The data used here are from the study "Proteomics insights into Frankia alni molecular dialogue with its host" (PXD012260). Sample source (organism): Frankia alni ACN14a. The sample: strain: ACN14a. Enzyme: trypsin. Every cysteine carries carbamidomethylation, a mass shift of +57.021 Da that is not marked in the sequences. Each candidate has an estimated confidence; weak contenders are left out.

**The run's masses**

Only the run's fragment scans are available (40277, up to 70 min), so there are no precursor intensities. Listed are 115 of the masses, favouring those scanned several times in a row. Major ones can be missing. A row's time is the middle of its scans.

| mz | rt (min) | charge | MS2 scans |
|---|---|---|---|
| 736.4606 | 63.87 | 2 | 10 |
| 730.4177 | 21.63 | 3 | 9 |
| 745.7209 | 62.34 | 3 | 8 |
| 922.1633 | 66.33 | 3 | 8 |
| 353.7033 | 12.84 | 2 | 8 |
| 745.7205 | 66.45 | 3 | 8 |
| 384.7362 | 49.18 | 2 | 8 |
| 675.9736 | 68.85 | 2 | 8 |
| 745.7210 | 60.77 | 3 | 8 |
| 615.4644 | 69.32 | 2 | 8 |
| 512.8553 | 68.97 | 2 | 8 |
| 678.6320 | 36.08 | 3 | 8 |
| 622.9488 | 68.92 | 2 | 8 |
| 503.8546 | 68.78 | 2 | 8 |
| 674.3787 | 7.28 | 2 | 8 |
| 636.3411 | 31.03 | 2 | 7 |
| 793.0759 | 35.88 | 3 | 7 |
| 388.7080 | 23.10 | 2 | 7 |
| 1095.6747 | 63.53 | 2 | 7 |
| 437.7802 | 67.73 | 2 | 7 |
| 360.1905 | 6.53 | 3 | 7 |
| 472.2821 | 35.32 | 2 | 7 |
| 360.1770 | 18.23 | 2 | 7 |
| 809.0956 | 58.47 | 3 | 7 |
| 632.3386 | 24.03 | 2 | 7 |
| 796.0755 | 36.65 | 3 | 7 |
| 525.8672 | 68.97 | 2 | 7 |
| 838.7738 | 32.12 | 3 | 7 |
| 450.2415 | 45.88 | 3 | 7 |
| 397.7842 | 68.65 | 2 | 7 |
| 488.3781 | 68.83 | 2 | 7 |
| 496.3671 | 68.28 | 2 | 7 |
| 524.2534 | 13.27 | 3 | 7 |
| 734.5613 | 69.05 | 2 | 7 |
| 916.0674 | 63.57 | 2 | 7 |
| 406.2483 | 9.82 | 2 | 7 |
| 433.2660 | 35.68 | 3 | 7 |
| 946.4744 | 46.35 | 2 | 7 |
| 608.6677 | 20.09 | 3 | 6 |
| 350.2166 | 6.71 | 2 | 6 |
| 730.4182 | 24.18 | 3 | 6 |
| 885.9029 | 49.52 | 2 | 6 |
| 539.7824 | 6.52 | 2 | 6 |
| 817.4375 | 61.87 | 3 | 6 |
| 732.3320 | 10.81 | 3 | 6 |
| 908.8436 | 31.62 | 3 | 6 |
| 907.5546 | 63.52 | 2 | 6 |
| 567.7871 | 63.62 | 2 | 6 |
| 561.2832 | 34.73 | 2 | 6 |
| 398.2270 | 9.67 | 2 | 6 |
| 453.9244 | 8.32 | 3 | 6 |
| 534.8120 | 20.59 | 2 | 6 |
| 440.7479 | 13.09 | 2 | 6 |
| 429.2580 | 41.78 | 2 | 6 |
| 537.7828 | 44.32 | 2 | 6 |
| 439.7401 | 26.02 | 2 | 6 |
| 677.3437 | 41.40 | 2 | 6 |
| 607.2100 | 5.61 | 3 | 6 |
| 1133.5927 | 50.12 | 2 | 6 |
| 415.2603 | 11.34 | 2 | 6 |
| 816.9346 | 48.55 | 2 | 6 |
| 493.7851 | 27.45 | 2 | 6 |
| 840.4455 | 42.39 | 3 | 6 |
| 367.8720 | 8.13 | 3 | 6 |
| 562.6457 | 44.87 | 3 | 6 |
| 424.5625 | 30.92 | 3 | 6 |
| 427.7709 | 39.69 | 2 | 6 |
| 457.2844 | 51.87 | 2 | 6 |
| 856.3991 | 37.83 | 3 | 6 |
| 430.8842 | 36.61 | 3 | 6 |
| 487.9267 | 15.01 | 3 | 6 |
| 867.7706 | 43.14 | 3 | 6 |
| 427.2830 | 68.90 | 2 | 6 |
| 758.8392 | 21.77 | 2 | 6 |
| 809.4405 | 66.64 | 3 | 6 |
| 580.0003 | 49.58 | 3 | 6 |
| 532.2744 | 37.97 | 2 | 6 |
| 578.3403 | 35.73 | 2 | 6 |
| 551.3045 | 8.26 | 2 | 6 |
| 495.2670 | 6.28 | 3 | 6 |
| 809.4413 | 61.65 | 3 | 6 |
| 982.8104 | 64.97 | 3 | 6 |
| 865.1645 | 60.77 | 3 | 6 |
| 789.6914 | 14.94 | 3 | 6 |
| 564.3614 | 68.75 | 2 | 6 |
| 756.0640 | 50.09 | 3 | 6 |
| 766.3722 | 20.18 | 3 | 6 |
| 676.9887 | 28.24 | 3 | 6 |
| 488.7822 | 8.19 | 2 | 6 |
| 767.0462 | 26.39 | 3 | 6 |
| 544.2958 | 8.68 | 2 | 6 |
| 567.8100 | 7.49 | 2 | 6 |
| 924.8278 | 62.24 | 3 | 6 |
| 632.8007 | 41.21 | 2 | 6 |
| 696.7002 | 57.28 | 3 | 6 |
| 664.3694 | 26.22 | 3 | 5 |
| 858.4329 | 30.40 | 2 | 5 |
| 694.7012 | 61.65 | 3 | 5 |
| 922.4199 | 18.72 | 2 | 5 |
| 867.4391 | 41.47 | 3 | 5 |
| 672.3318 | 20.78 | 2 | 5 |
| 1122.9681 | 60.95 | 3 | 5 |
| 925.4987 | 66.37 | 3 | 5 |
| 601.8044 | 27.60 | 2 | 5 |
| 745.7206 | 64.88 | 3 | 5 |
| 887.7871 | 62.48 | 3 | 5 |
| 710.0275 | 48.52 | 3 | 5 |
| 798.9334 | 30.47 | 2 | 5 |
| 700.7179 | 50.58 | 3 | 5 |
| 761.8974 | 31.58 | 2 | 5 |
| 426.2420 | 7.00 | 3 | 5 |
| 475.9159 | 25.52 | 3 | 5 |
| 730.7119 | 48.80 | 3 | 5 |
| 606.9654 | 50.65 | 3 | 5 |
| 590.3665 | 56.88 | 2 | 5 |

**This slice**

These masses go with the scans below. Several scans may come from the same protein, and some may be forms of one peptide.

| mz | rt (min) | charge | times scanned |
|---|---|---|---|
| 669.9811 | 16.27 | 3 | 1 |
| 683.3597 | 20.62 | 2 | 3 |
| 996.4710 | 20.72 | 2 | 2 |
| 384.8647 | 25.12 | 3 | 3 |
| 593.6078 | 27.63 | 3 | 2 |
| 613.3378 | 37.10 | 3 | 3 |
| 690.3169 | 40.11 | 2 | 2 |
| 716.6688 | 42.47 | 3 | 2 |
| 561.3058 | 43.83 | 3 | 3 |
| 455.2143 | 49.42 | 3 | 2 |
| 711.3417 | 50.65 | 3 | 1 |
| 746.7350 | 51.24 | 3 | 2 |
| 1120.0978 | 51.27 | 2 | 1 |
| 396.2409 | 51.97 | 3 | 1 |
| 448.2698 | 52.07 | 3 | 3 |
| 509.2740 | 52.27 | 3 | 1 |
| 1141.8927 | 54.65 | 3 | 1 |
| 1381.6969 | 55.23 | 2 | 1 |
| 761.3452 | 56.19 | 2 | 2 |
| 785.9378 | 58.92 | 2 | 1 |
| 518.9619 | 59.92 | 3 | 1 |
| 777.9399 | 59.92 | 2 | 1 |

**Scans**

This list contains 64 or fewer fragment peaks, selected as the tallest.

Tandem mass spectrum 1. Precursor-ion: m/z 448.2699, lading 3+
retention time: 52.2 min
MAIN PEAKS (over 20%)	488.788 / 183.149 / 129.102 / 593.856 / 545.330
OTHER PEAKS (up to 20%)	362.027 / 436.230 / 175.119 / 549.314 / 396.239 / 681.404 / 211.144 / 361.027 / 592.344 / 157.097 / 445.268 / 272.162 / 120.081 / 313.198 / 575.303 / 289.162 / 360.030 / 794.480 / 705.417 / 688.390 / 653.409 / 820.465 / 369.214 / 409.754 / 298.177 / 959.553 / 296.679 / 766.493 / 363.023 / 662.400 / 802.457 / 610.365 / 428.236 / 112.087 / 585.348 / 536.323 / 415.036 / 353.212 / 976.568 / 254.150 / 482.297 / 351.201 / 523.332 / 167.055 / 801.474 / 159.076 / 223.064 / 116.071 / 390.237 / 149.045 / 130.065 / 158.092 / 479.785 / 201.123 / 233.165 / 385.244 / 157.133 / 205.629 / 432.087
Top hit: GVPISAILFGGRR, probability 0.99
Peak annotations: imm. R-NH3 112.087; imm. F 120.081; a2 129.102; b2 157.097; y1-NH3 158.092; internal SA 159.076; y1 175.119; internal PI-CO 183.149; internal IS 201.123; internal PI 211.144; b3 254.150; internal ISA 272.162; internal PIS 298.177; y6++ 353.212; internal PISA 369.214; internal ISAI 385.244; y11+++ 396.239; y7++ 409.754; y4-NH3 428.236; y4 445.268; y9-H2O++ 479.785; internal PISAI 482.297; y9++ 488.788; y10-H2O++ 536.323; y10++ 545.330; y5-NH3 575.303; y11-NH3++ 585.348; y11++ 593.856; y6-NH3 688.390; y6 705.417; y7-NH3 801.474; y9 976.568

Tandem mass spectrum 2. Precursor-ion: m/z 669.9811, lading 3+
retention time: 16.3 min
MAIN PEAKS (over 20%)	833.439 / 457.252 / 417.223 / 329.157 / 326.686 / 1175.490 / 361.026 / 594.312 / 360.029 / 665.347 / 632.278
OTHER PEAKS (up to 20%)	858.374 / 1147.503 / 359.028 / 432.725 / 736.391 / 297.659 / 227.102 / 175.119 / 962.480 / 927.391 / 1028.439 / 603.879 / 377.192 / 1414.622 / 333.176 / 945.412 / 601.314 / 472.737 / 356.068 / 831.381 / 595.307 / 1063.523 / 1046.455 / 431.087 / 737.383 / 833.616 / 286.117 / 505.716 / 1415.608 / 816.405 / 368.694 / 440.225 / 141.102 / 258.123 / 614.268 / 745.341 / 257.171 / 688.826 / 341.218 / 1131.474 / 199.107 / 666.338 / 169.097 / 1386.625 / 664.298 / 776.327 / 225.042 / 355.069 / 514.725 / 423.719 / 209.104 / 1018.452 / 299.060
Top hit: GRDW(ox)TPESTEPAAHPNAR, probability 0.70 / none of these, probability 0.30
Peak annotations: internal PA-CO 141.102; internal PA 169.097; y1 175.119; internal TP 199.107; internal AH 209.104; internal PE 227.102; y5++ 297.659; b3 329.157; y6++ 333.176; y7++ 368.694; internal PAAH 377.192; y8++ 417.223; y4-NH3 440.225; y4 457.252; y9-H2O++ 472.737; b9-H2O++ 514.725; y5 594.312; b5-H2O 614.268; b5 632.278; prec-NH3+++ 664.298; y6 665.347; y13++ 688.826; y7 736.391; y8-NH3 816.405; y15-H2O++ 831.381; y8 833.439; b7 858.374; b8-H2O 927.391; b8 945.412; y9 962.480; a9 1018.452; b9-H2O 1028.439; b9 1046.455; y10 1063.523; a10 1147.503; b10 1175.490; a13 1386.625; b13 1414.622

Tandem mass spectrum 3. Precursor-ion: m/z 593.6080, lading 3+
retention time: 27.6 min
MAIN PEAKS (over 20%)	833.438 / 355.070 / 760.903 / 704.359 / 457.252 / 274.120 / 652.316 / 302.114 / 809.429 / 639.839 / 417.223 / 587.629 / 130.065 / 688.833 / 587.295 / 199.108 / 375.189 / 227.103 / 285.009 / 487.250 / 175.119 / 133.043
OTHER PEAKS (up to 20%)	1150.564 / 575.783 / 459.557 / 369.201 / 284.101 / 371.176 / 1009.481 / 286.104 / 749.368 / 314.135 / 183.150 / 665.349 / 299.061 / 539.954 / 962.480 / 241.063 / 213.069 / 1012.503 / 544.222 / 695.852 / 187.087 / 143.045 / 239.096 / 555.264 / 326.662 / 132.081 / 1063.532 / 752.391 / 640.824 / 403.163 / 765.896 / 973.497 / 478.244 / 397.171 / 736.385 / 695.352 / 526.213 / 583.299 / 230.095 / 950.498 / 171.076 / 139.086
Top hit: DWTPESTEPAAHPNAR, probability 0.99
Peak annotations: y1 175.119; a2 274.120; b2-H2O 284.101; b2 302.114; internal PES 314.135; b3 403.163; y8++ 417.223; y4 457.252; y13+++ 459.557; internal PESTE 544.222; y11++ 575.783; y6 665.349; y13++ 688.833; y7 736.385; y8 833.438; y9 962.480; y10 1063.532; y11 1150.564
Likely also present: CPIEIRPYPPGEHGR (3+, m/z 593.30): y3 369.201; b3 371.176; y5 555.264; y6 652.316; y7 749.368; y9 1009.481

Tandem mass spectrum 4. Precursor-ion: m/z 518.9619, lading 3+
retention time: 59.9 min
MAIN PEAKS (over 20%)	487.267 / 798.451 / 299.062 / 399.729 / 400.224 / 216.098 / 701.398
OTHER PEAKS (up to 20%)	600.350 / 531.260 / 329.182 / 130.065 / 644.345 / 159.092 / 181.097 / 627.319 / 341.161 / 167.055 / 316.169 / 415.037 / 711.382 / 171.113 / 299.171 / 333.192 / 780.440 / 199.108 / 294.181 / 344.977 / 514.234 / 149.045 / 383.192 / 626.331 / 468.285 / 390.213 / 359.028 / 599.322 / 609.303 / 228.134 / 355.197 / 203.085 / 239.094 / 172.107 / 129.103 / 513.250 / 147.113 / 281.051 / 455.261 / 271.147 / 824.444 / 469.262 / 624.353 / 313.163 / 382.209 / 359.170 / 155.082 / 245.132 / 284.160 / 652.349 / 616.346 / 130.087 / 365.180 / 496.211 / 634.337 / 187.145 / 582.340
Top hit: TNLAMLIPTLPGWK, probability 0.99
Peak annotations: y1-H2O 129.103; y1-NH3 130.087; y1 147.113; internal PG 155.082; imm. W 159.092; internal PT-CO 171.113; internal PT-H2O 181.097; internal PT 199.108; internal AM 203.085; b2 216.098; internal NL 228.134; internal ML 245.132; internal NLA 299.171; y2-NH3 316.169; b3 329.182; y2 333.192; internal PGW 341.161; b4-H2O 382.209; b4-NH3 383.192; y3 390.213; y7++ 399.729; y4 487.267; b5-H2O 513.250; b5-NH3 514.234; b5 531.260; y5 600.350; a6 616.346; b6-H2O 626.331; b6-NH3 627.319; b6 644.345; internal PTLPGW 652.349; y6 701.398; y7-H2O 780.440; y7 798.451

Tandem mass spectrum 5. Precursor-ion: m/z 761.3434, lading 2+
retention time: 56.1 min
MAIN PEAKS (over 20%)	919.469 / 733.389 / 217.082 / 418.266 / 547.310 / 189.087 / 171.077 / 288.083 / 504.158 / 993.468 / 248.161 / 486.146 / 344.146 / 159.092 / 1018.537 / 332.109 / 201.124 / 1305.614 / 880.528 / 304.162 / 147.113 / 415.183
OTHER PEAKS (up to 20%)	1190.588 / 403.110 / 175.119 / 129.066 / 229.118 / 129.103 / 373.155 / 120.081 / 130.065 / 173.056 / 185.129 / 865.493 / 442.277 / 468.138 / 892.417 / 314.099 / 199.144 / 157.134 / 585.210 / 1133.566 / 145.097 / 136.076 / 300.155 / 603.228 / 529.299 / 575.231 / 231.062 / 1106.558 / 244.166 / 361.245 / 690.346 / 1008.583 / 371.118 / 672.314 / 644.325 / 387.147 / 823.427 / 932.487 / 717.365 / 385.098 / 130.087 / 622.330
Top hit: TDDGDVWWEGLTK, probability 0.99
Peak annotations: y1-H2O 129.103; y1-NH3 130.087; y1 147.113; imm. W 159.092; internal DG 173.056; a2 189.087; b2 217.082; internal DD 231.062; y2 248.161; internal DDG 288.083; internal EGL 300.155; b3-H2O 314.099; b3 332.109; y3 361.245; b4-H2O 371.118; internal DDGD 403.110; y4 418.266; b5-H2O 486.146; b5 504.158; y5-H2O 529.299; y5 547.310; a6 575.231; b6-H2O 585.210; b6 603.228; y6 733.389; y7 919.469; y8 1018.537; y9 1133.566; y10 1190.588; y11 1305.614

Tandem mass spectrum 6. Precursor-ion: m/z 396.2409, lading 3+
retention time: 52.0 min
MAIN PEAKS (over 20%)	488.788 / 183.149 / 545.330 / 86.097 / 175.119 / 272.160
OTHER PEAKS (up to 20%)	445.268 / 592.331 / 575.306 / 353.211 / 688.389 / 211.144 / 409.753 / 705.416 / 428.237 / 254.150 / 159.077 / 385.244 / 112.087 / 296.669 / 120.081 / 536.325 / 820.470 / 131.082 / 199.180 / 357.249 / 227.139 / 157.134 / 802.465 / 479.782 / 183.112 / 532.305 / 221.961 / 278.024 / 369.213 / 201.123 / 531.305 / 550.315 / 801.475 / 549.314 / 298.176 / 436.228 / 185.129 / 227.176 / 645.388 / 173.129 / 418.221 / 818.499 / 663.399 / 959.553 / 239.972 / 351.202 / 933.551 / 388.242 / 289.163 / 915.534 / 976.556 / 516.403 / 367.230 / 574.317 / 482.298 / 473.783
Compared with scan 1, this peptide measures about 156.09 Da lighter. The peaks in common include scan 1's y1, y4, y6, y6++, y7++, y9++ and y10++.
Top hit: PISAILFGGRR, probability 0.99
Peak annotations: imm. L/I 86.097; imm. R-NH3 112.087; imm. F 120.081; internal SA-CO 131.082; internal AI-CO 157.134; internal SA 159.077; internal IS-CO 173.129; y1 175.119; internal IS-H2O 183.112; a2 183.149; internal AI 185.129; internal IL-CO 199.180; internal IS 201.123; b2 211.144; internal IL 227.176; internal ISA-H2O 254.150; internal ISA 272.160; y5++ 296.669; b3 298.176; b4-H2O 351.202; y6++ 353.211; b4 369.213; internal ISAI 385.244; y3 388.242; y7++ 409.753; internal FGGR 418.221; y4-NH3 428.237; y4 445.268; y9-H2O++ 479.782; b5 482.298; y9++ 488.788; y10-H2O++ 536.325; y10++ 545.330; y5-NH3 575.306; y5 592.331; y6-NH3 688.389; y6 705.416; y7-NH3 801.475; y7 818.499

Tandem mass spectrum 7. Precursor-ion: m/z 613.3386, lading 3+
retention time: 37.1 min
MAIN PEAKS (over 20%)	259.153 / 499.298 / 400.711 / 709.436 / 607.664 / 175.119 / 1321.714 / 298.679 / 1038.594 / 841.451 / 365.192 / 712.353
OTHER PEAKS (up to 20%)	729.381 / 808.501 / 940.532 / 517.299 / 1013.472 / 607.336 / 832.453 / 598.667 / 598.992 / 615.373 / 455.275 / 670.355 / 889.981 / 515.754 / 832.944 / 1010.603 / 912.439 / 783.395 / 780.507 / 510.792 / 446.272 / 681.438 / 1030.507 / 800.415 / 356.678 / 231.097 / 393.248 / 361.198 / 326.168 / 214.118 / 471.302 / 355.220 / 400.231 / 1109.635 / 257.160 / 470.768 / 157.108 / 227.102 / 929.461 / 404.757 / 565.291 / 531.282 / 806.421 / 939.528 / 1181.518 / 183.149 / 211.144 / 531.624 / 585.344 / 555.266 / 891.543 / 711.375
Top hit: RATAVPLVTEAPDWRR, probability 0.99
Peak annotations: y1-H2O 157.108; y1 175.119; internal PL-CO 183.149; internal PL 211.144; internal TE 231.097; y3++ 259.153; b6++ 298.679; b7++ 355.220; y5-NH3++ 356.678; y5++ 365.192; b4 400.231; y6++ 400.711; b8++ 404.757; b9-H2O++ 446.272; b9++ 455.275; a5 471.302; b5 499.298; b10-H2O++ 510.792; y8++ 515.754; y3 517.299; internal PDWR 555.266; y9++ 565.291; prec-H2O+++ 607.336; prec-NH3+++ 607.664; y11++ 670.355; a7 681.438; b7 709.436; y5-H2O 711.375; y5-NH3 712.353; y5 729.381; a8 780.507; y6-NH3 783.395; y6 800.415; b8 808.501; b15++ 832.453; y15-NH3++ 832.944; y15++ 841.451; b9-H2O 891.543; y7-NH3 912.439; y7 929.461; a10 1010.603; y8-NH3 1013.472; y8 1030.507; b10 1038.594; b11 1109.635; b13 1321.714

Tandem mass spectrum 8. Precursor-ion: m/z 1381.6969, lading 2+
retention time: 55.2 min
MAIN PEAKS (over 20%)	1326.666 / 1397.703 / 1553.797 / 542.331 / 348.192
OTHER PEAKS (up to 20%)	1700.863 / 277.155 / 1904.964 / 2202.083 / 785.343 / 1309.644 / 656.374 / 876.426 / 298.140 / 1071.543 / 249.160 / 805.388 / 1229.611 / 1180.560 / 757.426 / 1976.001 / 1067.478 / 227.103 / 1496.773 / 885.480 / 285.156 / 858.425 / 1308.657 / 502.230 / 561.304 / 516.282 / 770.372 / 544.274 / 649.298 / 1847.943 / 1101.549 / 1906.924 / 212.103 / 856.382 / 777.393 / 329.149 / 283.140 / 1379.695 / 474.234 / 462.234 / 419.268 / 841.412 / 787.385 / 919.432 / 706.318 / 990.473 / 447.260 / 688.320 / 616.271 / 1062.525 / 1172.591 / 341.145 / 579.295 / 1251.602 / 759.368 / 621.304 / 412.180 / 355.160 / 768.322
Top hit: LYAVNPEAGFFGVAPGTGEQTNPNAIK, probability 0.99
Peak annotations: internal NP 212.103; internal PE 227.103; a2 249.160; b2 277.155; internal PNA 283.140; internal AVN 285.156; internal PEA 298.140; internal NPE 341.145; b3 348.192; internal PEAG 355.160; internal NPEA 412.180; a4 419.268; b4 447.260; internal PEAGF 502.230; y5 542.331; b5-NH3 544.274; b5 561.304; internal PEAGFF 649.298; y6 656.374; y7 757.426; b7-NH3 770.372; b8-NH3 841.412; y8 885.480; b10 1062.525; y10 1071.543; y22++ 1101.549; y11 1172.591; y12 1229.611; y13-H2O 1308.657; y13-NH3 1309.644; y13 1326.666; y14-H2O 1379.695; y14 1397.703; y15 1496.773; y16 1553.797; y17 1700.863; y18 1847.943; y19 1904.964; y20 1976.001; y22 2202.083

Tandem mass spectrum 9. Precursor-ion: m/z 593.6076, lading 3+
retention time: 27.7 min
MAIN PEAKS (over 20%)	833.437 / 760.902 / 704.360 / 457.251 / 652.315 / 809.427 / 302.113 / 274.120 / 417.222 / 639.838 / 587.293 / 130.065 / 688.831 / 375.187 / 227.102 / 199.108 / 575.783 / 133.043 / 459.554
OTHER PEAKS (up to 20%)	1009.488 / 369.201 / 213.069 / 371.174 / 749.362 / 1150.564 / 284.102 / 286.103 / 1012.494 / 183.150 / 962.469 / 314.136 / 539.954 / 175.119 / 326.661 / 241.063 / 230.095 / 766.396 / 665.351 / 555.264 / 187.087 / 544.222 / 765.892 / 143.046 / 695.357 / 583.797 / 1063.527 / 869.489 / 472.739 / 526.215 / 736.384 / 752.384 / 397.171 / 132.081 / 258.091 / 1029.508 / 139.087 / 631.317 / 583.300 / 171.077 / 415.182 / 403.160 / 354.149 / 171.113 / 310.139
The same precursor as scan 3 and at about the same time. The peaks in common include scan 3's y7, y8, y8++, y10, y11, y11++, y13++ and y13+++.
Top hit: DWTPESTEPAAHPNAR, probability 0.99
Peak annotations: y1 175.119; a2 274.120; b2-H2O 284.102; b2 302.113; internal PES 314.136; b3 403.160; internal TPES 415.182; y8++ 417.222; y4 457.251; y13+++ 459.554; y9-H2O++ 472.739; internal PESTE 544.222; y11++ 575.783; y6 665.351; y13++ 688.831; y7 736.384; y8 833.437; y10 1063.527; y11 1150.564
Likely also present: CPIEIRPYPPGEHGR (3+, m/z 593.30): b2 258.091; y3 369.201; b3 371.174; y5 555.264; y6 652.315; y9 1009.488

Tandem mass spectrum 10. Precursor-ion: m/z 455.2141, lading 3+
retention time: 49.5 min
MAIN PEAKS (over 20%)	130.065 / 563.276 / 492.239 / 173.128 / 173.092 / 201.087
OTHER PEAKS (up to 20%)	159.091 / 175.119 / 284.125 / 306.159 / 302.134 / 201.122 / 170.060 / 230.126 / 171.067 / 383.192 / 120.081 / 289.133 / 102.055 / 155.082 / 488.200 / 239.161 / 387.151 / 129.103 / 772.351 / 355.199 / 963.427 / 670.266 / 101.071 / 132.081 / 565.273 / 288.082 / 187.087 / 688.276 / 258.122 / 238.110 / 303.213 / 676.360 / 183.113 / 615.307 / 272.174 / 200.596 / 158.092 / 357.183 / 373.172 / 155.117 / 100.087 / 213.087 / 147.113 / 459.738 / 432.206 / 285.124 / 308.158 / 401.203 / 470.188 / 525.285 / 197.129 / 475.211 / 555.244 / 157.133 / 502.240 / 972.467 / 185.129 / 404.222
Top hit: AETVGDDIAWMR, probability 0.99
Peak annotations: imm. E 102.055; internal IA-CO 157.133; y1-NH3 158.092; imm. W 159.091; a2 173.092; internal TV-CO 173.128; y1 175.119; internal TV-H2O 183.113; internal IA 185.129; b2 201.087; internal TV 201.122; y3-NH3++ 238.110; internal AW 258.122; b3-H2O 284.125; internal GDD 288.082; y2-NH3 289.133; b3 302.134; y2 306.159; internal TVGD 373.172; b4-H2O 383.192; internal VGDD 387.151; b4 401.203; y3-NH3 475.211; y3 492.239; b6-H2O 555.244; y4 563.276; b7-H2O 670.266; y5 676.360; b7 688.276; y8 963.427

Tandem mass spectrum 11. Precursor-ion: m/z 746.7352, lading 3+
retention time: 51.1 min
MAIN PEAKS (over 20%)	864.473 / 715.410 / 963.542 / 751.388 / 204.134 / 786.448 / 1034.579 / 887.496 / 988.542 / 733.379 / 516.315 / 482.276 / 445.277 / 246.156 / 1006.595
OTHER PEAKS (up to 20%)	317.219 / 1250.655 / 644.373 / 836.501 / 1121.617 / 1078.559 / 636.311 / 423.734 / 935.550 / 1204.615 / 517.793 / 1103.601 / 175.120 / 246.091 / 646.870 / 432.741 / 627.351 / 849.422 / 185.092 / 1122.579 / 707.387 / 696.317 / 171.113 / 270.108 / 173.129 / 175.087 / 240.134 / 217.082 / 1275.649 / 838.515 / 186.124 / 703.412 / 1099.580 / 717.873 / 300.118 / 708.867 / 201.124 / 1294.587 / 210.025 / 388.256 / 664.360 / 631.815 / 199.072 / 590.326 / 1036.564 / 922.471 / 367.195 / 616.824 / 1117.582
Top hit: RGVFFGSIVASETTAAQAGAIGK, probability 0.99
Peak annotations: internal VA 171.113; internal SI-CO 173.129; y2-H2O 186.124; internal SE-H2O 199.072; internal SI 201.124; y2 204.134; internal SE 217.082; y3 317.219; b7-H2O++ 367.195; y4 388.256; b8-H2O++ 423.734; b8++ 432.741; y5 445.277; b9++ 482.276; y6 516.315; b10++ 517.793; b12-H2O++ 616.824; y7-NH3 627.351; y7 644.373; b6 664.360; y8 715.410; b14-H2O++ 717.873; b7-H2O 733.379; b7 751.388; y9 786.448; b8 864.473; y10 887.496; a9 935.550; b9 963.542; y11 988.542; b10 1034.579; y12-H2O 1099.580; b11-H2O 1103.601; y12 1117.582; b11 1121.617; y13 1204.615; b12 1250.655; y14 1275.649

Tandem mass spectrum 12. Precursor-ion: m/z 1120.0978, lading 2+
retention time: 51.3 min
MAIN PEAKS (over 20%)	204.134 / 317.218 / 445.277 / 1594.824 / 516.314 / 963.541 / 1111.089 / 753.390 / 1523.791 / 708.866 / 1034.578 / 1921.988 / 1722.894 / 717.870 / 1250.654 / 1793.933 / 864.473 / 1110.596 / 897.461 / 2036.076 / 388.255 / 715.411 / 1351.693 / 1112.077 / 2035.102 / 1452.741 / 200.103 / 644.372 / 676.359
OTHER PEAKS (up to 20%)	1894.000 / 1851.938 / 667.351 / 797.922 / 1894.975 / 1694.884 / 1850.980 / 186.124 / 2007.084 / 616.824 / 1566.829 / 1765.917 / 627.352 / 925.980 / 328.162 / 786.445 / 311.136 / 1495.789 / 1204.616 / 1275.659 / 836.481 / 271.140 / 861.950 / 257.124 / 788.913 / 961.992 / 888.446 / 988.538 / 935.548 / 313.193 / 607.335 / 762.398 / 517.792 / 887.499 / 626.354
Top hit: RGVFFGSIVASETTAAQAGAIGK at M+1, probability 0.99
Peak annotations: y2-H2O 186.124; internal AQ 200.103; y2 204.134; internal QAG 257.124; internal AAQ 271.140; b3 313.193; y3 317.218; internal AQAG 328.162; y4 388.255; y5 445.277; y6 516.314; b5 607.335; b12-H2O++ 616.824; y7-NH3 627.352; y7 644.372; b13-H2O++ 667.351; b13++ 676.359; y8 715.411; b14-H2O++ 717.870; b15-H2O++ 753.390; b15++ 762.398; y9 786.445; b16-H2O++ 788.913; b16++ 797.922; a8 836.481; b17++ 861.950; b8 864.473; y10 887.499; b18-H2O++ 888.446; b18++ 897.461; b19++ 925.980; a9 935.548; b9 963.541; y11 988.538; b10 1034.578; prec-H2O++ 1110.596; prec-NH3++ 1111.089; y13 1204.616; b12 1250.654; y14 1275.659; b13 1351.693; b14 1452.741; a15 1495.789; b15 1523.791; a16 1566.829; b16 1594.824; a17 1694.884; b17 1722.894; a18 1765.917; b18 1793.933; b20 1921.988; y21-H2O 2007.084

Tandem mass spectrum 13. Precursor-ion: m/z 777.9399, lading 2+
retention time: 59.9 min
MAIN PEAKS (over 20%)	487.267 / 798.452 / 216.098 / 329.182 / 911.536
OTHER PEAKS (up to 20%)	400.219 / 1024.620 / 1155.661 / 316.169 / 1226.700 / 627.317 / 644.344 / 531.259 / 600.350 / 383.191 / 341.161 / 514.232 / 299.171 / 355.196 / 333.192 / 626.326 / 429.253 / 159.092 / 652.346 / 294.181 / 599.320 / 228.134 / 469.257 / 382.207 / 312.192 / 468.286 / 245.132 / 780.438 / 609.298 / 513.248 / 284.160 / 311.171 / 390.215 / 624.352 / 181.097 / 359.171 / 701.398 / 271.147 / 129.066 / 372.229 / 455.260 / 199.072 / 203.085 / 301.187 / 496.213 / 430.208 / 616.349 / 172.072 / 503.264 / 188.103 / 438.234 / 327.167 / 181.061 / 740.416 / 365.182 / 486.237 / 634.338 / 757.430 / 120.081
Same neutral mass as scan 4, at another charge and at about the same time. Shared peaks include scan 4's b5, b6, y2, y3, y4, y5, y6 and y7.
Top hit: TNLAMLIPTLPGWK, probability 0.99
Peak annotations: imm. W 159.092; a2 188.103; b2-NH3 199.072; internal AM 203.085; b2 216.098; internal NL 228.134; internal ML 245.132; internal IPT-H2O 294.181; internal NLA 299.171; a3 301.187; b3-H2O 311.171; internal IPT 312.192; y2-NH3 316.169; b3 329.182; y2 333.192; internal PGW 341.161; b4-H2O 382.207; b4-NH3 383.191; y3 390.215; b4 400.219; internal LAML 429.253; y4-H2O 469.257; y4 487.267; a5 503.264; b5-H2O 513.248; b5-NH3 514.232; b5 531.259; y5 600.350; a6 616.349; b6-NH3 627.317; b6 644.344; internal PTLPGW 652.346; y6 701.398; b7 757.430; y7-H2O 780.438; y7 798.452; y8 911.536; y9 1024.620; y10 1155.661; y11 1226.700

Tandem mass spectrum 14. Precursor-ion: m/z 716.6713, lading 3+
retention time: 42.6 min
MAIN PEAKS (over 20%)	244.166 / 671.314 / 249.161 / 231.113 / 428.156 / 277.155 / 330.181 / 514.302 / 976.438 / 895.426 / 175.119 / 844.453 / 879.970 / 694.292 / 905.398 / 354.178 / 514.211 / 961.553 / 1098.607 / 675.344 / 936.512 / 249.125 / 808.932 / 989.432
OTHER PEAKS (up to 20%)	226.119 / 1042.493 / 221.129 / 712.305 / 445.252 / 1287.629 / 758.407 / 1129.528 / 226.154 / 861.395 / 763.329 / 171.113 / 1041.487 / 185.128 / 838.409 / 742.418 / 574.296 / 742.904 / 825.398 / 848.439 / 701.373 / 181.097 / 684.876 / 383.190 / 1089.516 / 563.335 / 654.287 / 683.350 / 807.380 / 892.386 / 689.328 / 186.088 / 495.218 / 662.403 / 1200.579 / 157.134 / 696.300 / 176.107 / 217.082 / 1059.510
Top hit: FTVPAGQCPTIASEW(ox)QDPK, probability 0.70 / none of these, probability 0.30
Peak annotations: a2 221.129; internal PAG 226.119; y2-H2O 226.154; b2-H2O 231.113; y2 244.166; b2 249.125; b3-H2O 330.181; internal PAGQ 354.178; b4 445.252; internal PAGQC 514.211; y5-H2O 671.314; b7-H2O 683.350; y5 689.328; b7 701.373; b8 861.395; y7 905.398; y8 976.438; b10-H2O 1041.487; b10-H2O 13C 1042.493; b10 1059.510; y9 1089.516; y11 1287.629

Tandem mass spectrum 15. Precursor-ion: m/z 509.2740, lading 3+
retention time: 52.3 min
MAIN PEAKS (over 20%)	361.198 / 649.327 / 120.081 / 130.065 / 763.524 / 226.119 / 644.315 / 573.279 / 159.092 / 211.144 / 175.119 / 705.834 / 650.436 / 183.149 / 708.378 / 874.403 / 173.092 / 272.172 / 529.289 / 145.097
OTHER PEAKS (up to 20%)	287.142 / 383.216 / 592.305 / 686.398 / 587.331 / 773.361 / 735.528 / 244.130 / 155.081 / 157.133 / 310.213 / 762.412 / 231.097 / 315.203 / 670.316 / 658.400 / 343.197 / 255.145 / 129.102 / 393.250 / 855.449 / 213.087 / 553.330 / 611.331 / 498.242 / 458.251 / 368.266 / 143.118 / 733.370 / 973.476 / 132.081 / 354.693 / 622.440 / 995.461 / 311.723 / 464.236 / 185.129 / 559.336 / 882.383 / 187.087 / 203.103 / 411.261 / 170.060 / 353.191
Top hit: ATAVPLVTEAPDWR, probability 0.99
Peak annotations: a2 145.097; b2-H2O 155.081; imm. W 159.092; b2 173.092; y1 175.119; b3-H2O 226.119; b3 244.130; y4++ 287.142; internal VPL 310.213; a4 315.203; b4 343.197; y2 361.198; internal PLVT 411.261; b6 553.330; y4 573.279; y10++ 592.305; y5 644.315; y6 773.361; y7 874.403; y8 973.476

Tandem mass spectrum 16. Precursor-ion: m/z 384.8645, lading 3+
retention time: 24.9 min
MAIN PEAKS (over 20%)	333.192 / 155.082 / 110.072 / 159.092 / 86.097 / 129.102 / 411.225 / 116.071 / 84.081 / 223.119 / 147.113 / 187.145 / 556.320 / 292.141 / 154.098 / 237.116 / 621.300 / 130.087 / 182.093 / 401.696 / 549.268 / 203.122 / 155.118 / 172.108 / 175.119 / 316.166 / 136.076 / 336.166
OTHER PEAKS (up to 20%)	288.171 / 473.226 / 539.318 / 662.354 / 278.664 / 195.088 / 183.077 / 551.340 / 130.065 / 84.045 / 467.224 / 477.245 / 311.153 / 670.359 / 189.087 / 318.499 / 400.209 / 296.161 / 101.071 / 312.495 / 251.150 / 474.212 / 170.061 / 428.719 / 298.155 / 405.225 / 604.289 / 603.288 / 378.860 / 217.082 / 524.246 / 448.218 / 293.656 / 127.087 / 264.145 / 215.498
Top hit: QAPGHLTDWK, probability 0.99
Peak annotations: imm. Q-NH3 84.045; imm. K-NH3 84.081; imm. L/I 86.097; a1 101.071; imm. H 110.072; internal PG-CO 127.087; y1-H2O 129.102; y1-NH3 130.087; y1 147.113; internal PG 155.082; imm. W 159.092; a2 172.108; b2-H2O 182.093; b2-NH3 183.077; internal TD-CO 189.087; internal GH 195.088; internal TD 217.082; b5-H2O++ 237.116; internal HL 251.150; internal PGH 292.141; b6-H2O++ 293.656; y2-NH3 316.166; y8+++ 318.499; y2 333.192; b4-H2O 336.166; prec-H2O+++ 378.860; y6++ 400.209; b8-H2O++ 401.696; internal PGHL 405.225; y7++ 428.719; y3 448.218; internal HLTD 467.224; b5-H2O 473.226; b5-NH3 474.212; y8++ 477.245; y4 549.268; internal PGHLTD 621.300; y5 662.354

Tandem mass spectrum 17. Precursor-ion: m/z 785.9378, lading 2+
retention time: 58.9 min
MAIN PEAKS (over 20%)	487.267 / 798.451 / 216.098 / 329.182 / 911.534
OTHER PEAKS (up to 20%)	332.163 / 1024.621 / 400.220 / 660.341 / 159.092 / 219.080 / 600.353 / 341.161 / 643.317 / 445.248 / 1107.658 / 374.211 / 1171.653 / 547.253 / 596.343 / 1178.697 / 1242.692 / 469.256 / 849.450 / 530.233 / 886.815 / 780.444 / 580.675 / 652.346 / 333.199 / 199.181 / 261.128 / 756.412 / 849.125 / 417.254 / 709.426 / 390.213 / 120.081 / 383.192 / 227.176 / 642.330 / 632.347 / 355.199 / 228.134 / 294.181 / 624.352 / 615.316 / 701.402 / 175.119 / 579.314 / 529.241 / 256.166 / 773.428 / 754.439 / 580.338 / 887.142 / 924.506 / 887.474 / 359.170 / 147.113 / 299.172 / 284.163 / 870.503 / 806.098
Relative to scan 13, this peptide measures about 16.00 Da heavier. Recurring here: scan 13's b4, y3, y4, y5, y6, y7, y8 and y9. Shifted by that mass: that scan's b5 to 547.253, b6 to 660.341, b7 to 773.428, y10 to 1171.653, y11 to 1242.692.
Top hit: TNLAM(ox)LIPTLPGWK, probability 0.99
Peak annotations: y1 147.113; imm. W 159.092; internal LI-CO 199.181; b2 216.098; internal AM(ox) 219.080; internal LI 227.176; internal NL 228.134; internal M(ox)L 261.128; internal NLA 299.172; b3 329.182; internal LAM(ox) 332.163; internal PGW 341.161; internal M(ox)LI 374.211; b4-NH3 383.192; y3 390.213; b4 400.220; internal LAM(ox)L 445.248; y4-H2O 469.256; y4 487.267; b5-H2O 529.241; b5-NH3 530.233; b5 547.253; b6-CH4SO 596.343; y5 600.353; a6 632.347; b6-H2O 642.330; b6-NH3 643.317; internal PTLPGW 652.346; b6 660.341; y6 701.402; b7-CH4SO 709.426; b7 773.428; y7-H2O 780.444; y7 798.451; y8 911.534; y9 1024.621; y10-CH4SO 1107.658; y10 1171.653; y11-CH4SO 1178.697; y11 1242.692

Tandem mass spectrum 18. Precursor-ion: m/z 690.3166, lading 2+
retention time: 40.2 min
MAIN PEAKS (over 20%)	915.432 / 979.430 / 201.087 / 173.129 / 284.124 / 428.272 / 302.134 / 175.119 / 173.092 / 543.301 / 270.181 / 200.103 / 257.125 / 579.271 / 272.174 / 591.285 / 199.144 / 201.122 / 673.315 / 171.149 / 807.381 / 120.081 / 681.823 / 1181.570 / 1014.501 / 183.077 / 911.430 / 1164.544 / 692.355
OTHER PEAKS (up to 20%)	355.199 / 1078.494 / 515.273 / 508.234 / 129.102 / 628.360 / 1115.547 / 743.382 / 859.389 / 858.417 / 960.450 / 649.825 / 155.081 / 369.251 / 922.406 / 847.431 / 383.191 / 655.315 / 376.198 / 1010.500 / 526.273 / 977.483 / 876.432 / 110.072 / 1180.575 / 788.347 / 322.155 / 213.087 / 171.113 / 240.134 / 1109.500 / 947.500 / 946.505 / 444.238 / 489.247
Compared with scan 10, this peptide measures about 16.00 Da heavier. The peaks in common include that scan's b2, b3 and y1. Shifted by that mass: scan 10's y2 to 322.155, y3 to 508.234, y4 to 579.271, y5 to 692.355, y8 to 979.430.
Top hit: AETVGDDIAWM(ox)R, probability 0.99
Peak annotations: a2 173.092; y1 175.119; b2-H2O 183.077; b2 201.087; b3-H2O 284.124; b3 302.134; y2 322.155; b4-H2O 383.191; y3-CH4SO 444.238; y3 508.234; y4-CH4SO 515.273; y4 579.271; y5-CH4SO 628.360; y5 692.355; y6-CH4SO 743.382; y6 807.381; y8-CH4SO 915.432; y7 922.406; y8 979.430; y9-CH4SO 1014.501; y9 1078.494; y10-CH4SO 1115.547
Likely also present: VVAVVGPM(ox)FSGATK (2+, m/z 689.87): b2 199.144; b3 270.181; b4 369.251; y9 911.430; y10 1010.500

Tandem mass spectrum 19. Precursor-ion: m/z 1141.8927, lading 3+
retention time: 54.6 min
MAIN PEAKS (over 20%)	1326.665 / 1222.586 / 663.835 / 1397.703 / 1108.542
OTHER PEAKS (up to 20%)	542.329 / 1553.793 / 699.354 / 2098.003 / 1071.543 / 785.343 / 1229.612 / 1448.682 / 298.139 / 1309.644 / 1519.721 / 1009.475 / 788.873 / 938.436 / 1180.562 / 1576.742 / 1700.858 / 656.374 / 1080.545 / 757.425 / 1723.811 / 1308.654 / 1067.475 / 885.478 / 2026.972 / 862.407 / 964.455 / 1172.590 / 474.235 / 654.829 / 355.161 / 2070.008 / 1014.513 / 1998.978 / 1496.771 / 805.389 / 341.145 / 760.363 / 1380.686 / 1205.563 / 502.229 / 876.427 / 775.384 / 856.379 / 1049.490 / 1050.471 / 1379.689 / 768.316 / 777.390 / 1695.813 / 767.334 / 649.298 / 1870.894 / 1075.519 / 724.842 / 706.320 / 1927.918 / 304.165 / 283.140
Relative to scan 8, the neutral mass is about 661.28 Da heavier. Shared peaks include scan 8's y10, y11, y12, y13, y14, y15, y16 and y17. Moved by the same mass: that scan's b2 to 938.436 (b8 here), b3 to 1009.475 (b9 here), b4 to 1108.542 (b10 here), b5 to 1222.586 (b11 here), b10 to 1723.811 (b16 here).
Top hit: FGEDGRLYAVNPEAGFFGVAPGTGEQTNPNAIK, probability 0.99
Peak annotations: internal PNA 283.140; internal PEA 298.139; internal FGV 304.165; internal NPE 341.145; internal PEAG 355.161; internal PEAGF 502.229; y5 542.329; internal PEAGFF 649.298; y13-H2O++ 654.829; y6 656.374; y13++ 663.835; y14++ 699.354; b13++ 724.842; y7 757.425; b14++ 760.363; b15++ 788.873; b16++ 862.407; y8 885.478; b8 938.436; b18++ 964.455; b9 1009.475; y9 1014.513; y10 1071.543; a10 1080.545; b10 1108.542; y11 1172.590; b11 1222.586; y12 1229.612; y13-H2O 1308.654; y13-NH3 1309.644; y13 1326.665; y14-H2O 1379.689; y14-NH3 1380.686; y14 1397.703; b13 1448.682; y15 1496.771; b14 1519.721; y16 1553.793; b15 1576.742; a16 1695.813; y17 1700.858; b16 1723.811; a19 1998.978; b19 2026.972; a20 2070.008; b20 2098.003

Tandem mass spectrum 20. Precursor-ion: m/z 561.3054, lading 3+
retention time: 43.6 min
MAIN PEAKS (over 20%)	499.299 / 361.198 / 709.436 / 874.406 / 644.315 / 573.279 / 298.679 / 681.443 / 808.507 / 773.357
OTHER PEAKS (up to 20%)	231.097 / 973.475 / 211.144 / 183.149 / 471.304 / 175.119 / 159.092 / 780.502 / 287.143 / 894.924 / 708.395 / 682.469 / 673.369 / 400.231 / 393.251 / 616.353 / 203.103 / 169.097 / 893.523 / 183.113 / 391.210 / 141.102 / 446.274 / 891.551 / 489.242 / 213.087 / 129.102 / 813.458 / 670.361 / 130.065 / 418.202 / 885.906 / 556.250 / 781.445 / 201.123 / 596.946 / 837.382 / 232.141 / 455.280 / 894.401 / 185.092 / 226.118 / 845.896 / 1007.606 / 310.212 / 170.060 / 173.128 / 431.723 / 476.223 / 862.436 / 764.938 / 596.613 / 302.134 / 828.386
Relative to scan 15, this peptide measures about 156.09 Da heavier. The peaks in common include scan 15's y1, y2, y4, y4++, y5, y6, y7 and y8. Moved by the same mass: scan 15's b3 to 400.231 (b4 here), b4 to 499.299 (b5 here), b6 to 709.436 (b7 here).
Top hit: RATAVPLVTEAPDWR, probability 0.99
Peak annotations: internal AP-CO 141.102; imm. W 159.092; internal AP 169.097; internal VT-CO 173.128; y1 175.119; internal VT-H2O 183.113; internal PL-CO 183.149; internal PD-CO 185.092; internal VT 201.123; internal TE-CO 203.103; internal PL 211.144; internal PD 213.087; internal TE 231.097; y4++ 287.143; b6++ 298.679; internal TEA 302.134; internal VPL 310.212; y2 361.198; b4 400.231; b9-H2O++ 446.274; b9++ 455.280; a5 471.304; y3 476.223; b5 499.299; y4-NH3 556.250; y4 573.279; y5 644.315; a7 681.443; b7 709.436; y6 773.357; b8 808.507; y7 874.406; y8 973.475

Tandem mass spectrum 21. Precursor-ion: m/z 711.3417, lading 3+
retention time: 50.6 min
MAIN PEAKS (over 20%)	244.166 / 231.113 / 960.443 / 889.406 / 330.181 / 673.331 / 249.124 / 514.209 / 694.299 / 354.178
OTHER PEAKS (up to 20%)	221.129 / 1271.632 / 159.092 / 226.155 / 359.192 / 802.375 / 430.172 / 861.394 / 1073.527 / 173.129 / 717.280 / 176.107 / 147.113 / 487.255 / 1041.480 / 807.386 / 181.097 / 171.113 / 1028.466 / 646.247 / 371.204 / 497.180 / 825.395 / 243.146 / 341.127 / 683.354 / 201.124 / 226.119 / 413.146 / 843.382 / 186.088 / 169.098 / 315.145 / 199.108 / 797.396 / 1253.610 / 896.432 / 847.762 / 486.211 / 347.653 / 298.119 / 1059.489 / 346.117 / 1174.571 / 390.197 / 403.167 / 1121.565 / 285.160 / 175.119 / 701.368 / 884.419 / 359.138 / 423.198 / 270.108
Top hit: FTVPAGQCPTIASEWQDPK, probability 0.99
Peak annotations: y1 147.113; imm. W 159.092; internal PA 169.098; internal PT-CO 171.113; internal TV-CO 173.129; internal PT-H2O 181.097; internal GQ 186.088; internal PT 199.108; internal TV 201.124; a2 221.129; internal PAG 226.119; y2-H2O 226.155; b2-H2O 231.113; y2 244.166; b2 249.124; internal WQ 315.145; b3-H2O 330.181; internal CPT-H2O 341.127; internal GQC 346.117; internal PAGQ 354.178; internal CPT 359.138; y3 359.192; internal WQD 430.172; y4 487.255; internal PAGQC 514.209; y5 673.331; b7-H2O 683.354; b7 701.368; y6 802.375; b8-H2O 843.382; b8 861.394; y7 889.406; y8 960.443; b10-H2O 1041.480; b10 1059.489; y9 1073.527; y10 1174.571; y11-H2O 1253.610; y11 1271.632

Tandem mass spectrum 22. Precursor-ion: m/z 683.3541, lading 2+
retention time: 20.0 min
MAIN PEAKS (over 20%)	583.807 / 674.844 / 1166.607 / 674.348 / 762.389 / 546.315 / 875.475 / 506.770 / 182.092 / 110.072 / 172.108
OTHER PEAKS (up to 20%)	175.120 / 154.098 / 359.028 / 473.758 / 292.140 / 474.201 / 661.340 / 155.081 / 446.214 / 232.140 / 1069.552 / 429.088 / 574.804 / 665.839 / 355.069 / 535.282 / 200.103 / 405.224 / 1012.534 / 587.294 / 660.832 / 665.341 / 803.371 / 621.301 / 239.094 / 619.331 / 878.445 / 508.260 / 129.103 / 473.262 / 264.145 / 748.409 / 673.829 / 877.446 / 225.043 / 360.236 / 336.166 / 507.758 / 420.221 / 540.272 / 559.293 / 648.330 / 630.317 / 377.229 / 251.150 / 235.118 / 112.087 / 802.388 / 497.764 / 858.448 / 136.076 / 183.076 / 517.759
Against scan 16, the neutral mass is about 213.12 Da heavier. Shifted by that mass: that scan's y1 to 360.236 (y3 here), y2 to 546.315 (y4 here), y3 to 661.340 (y5 here), y4 to 762.389 (y6 here), y5 to 875.475 (y7 here).
Top hit: QAPGHLTDWKGR, probability 0.99
Peak annotations: imm. H 110.072; imm. R-NH3 112.087; internal PG 155.081; a2 172.108; y1 175.120; b2-H2O 182.092; b2-NH3 183.076; b2 200.103; y2 232.140; internal HL 251.150; internal PGH 292.140; b4-H2O 336.166; y3 360.236; internal PGHL 405.224; y8-H2O++ 497.764; y8++ 506.770; y9++ 535.282; y4 546.315; y10-H2O++ 574.804; y10++ 583.807; b6-NH3 587.294; y11++ 619.331; internal PGHLTD 621.301; y5 661.340; prec-H2O++ 674.348; prec-NH3++ 674.844; y6 762.389; b8-H2O 802.388; b8-NH3 803.371; y7-NH3 858.448; y7 875.475; y8 1012.534; y9 1069.552; y10 1166.607

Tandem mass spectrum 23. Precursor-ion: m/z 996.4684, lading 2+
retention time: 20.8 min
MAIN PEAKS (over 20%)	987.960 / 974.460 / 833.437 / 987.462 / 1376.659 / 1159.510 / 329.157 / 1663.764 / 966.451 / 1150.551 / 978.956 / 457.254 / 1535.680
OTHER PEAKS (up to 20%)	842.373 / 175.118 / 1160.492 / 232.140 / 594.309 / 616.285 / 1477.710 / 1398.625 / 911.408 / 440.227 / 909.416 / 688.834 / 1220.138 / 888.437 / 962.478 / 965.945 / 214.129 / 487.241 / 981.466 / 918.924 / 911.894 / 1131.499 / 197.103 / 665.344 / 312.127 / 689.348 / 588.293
Compared with scan 3, this peptide measures about 213.12 Da heavier. The peaks in common include scan 3's y1, y4, y6, y8, y9, y11 and y13++. Shifted by that mass: scan 3's b3 to 616.285 (b5 here).
Top hit: GRDWTPESTEPAAHPNAR, probability 0.99
Peak annotations: y1 175.118; b2-NH3 197.103; b2 214.129; b3-NH3 312.127; b3 329.157; y4-NH3 440.227; y4 457.254; y5 594.309; b5 616.285; y6 665.344; y13++ 688.834; y8 833.437; b7 842.373; b17++ 909.416; b8-H2O 911.408; y9 962.478; prec-H2O++ 987.462; prec-NH3++ 987.960; a10 1131.499; y11 1150.551; b10 1159.510; y13 1376.659; b13 1398.625; y14 1477.710; b14 1535.680; y15 1663.764

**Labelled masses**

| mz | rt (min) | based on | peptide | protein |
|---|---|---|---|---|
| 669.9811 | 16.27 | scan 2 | GRDW(ox)TPESTEPAAHPNAR (uncertain) | pckG, if the peptide is right |
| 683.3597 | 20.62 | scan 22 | QAPGHLTDWKGR | pckG |
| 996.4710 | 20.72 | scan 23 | GRDWTPESTEPAAHPNAR | pckG |
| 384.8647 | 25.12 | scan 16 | QAPGHLTDWK | pckG |
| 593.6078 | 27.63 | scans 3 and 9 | DWTPESTEPAAHPNAR | pckG |
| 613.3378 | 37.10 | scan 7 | RATAVPLVTEAPDWRR | pckG |
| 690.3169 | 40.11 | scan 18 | AETVGDDIAWM(ox)R | pckG |
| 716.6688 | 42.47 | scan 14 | FTVPAGQCPTIASEW(ox)QDPK (uncertain) | pckG, if the peptide is right |
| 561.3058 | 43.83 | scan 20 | RATAVPLVTEAPDWR | pckG |
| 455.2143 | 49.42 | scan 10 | AETVGDDIAWMR | pckG |
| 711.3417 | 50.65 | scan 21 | FTVPAGQCPTIASEWQDPK | pckG |
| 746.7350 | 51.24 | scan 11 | RGVFFGSIVASETTAAQAGAIGK | pckG |
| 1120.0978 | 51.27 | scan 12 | RGVFFGSIVASETTAAQAGAIGK at M+1 | pckG |
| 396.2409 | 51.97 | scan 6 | PISAILFGGRR | pckG |
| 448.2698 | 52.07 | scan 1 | GVPISAILFGGRR | pckG |
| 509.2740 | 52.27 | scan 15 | ATAVPLVTEAPDWR | pckG |
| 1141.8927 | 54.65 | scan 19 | FGEDGRLYAVNPEAGFFGVAPGTGEQTNPNAIK | pckG |
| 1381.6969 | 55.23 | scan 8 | LYAVNPEAGFFGVAPGTGEQTNPNAIK | pckG |
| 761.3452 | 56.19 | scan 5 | TDDGDVWWEGLTK | pckG |
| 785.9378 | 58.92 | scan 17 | TNLAM(ox)LIPTLPGWK | pckG |
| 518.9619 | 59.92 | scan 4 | TNLAMLIPTLPGWK | pckG |
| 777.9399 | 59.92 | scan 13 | TNLAMLIPTLPGWK | pckG |

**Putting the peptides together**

- Scans 1, 3, 4, 5, 6, 7, 8, 9, 10, 11, 12, 13, 15, 16, 17, 18, 19, 20, 21, 22 and 23: 16 peptides of Phosphoenolpyruvate carboxykinase [GTP] (pckG, Q0RCJ7). These scans cover residues 277-335 and 349-458 of its 607 residues. Scans 2 and 14 may belong here too.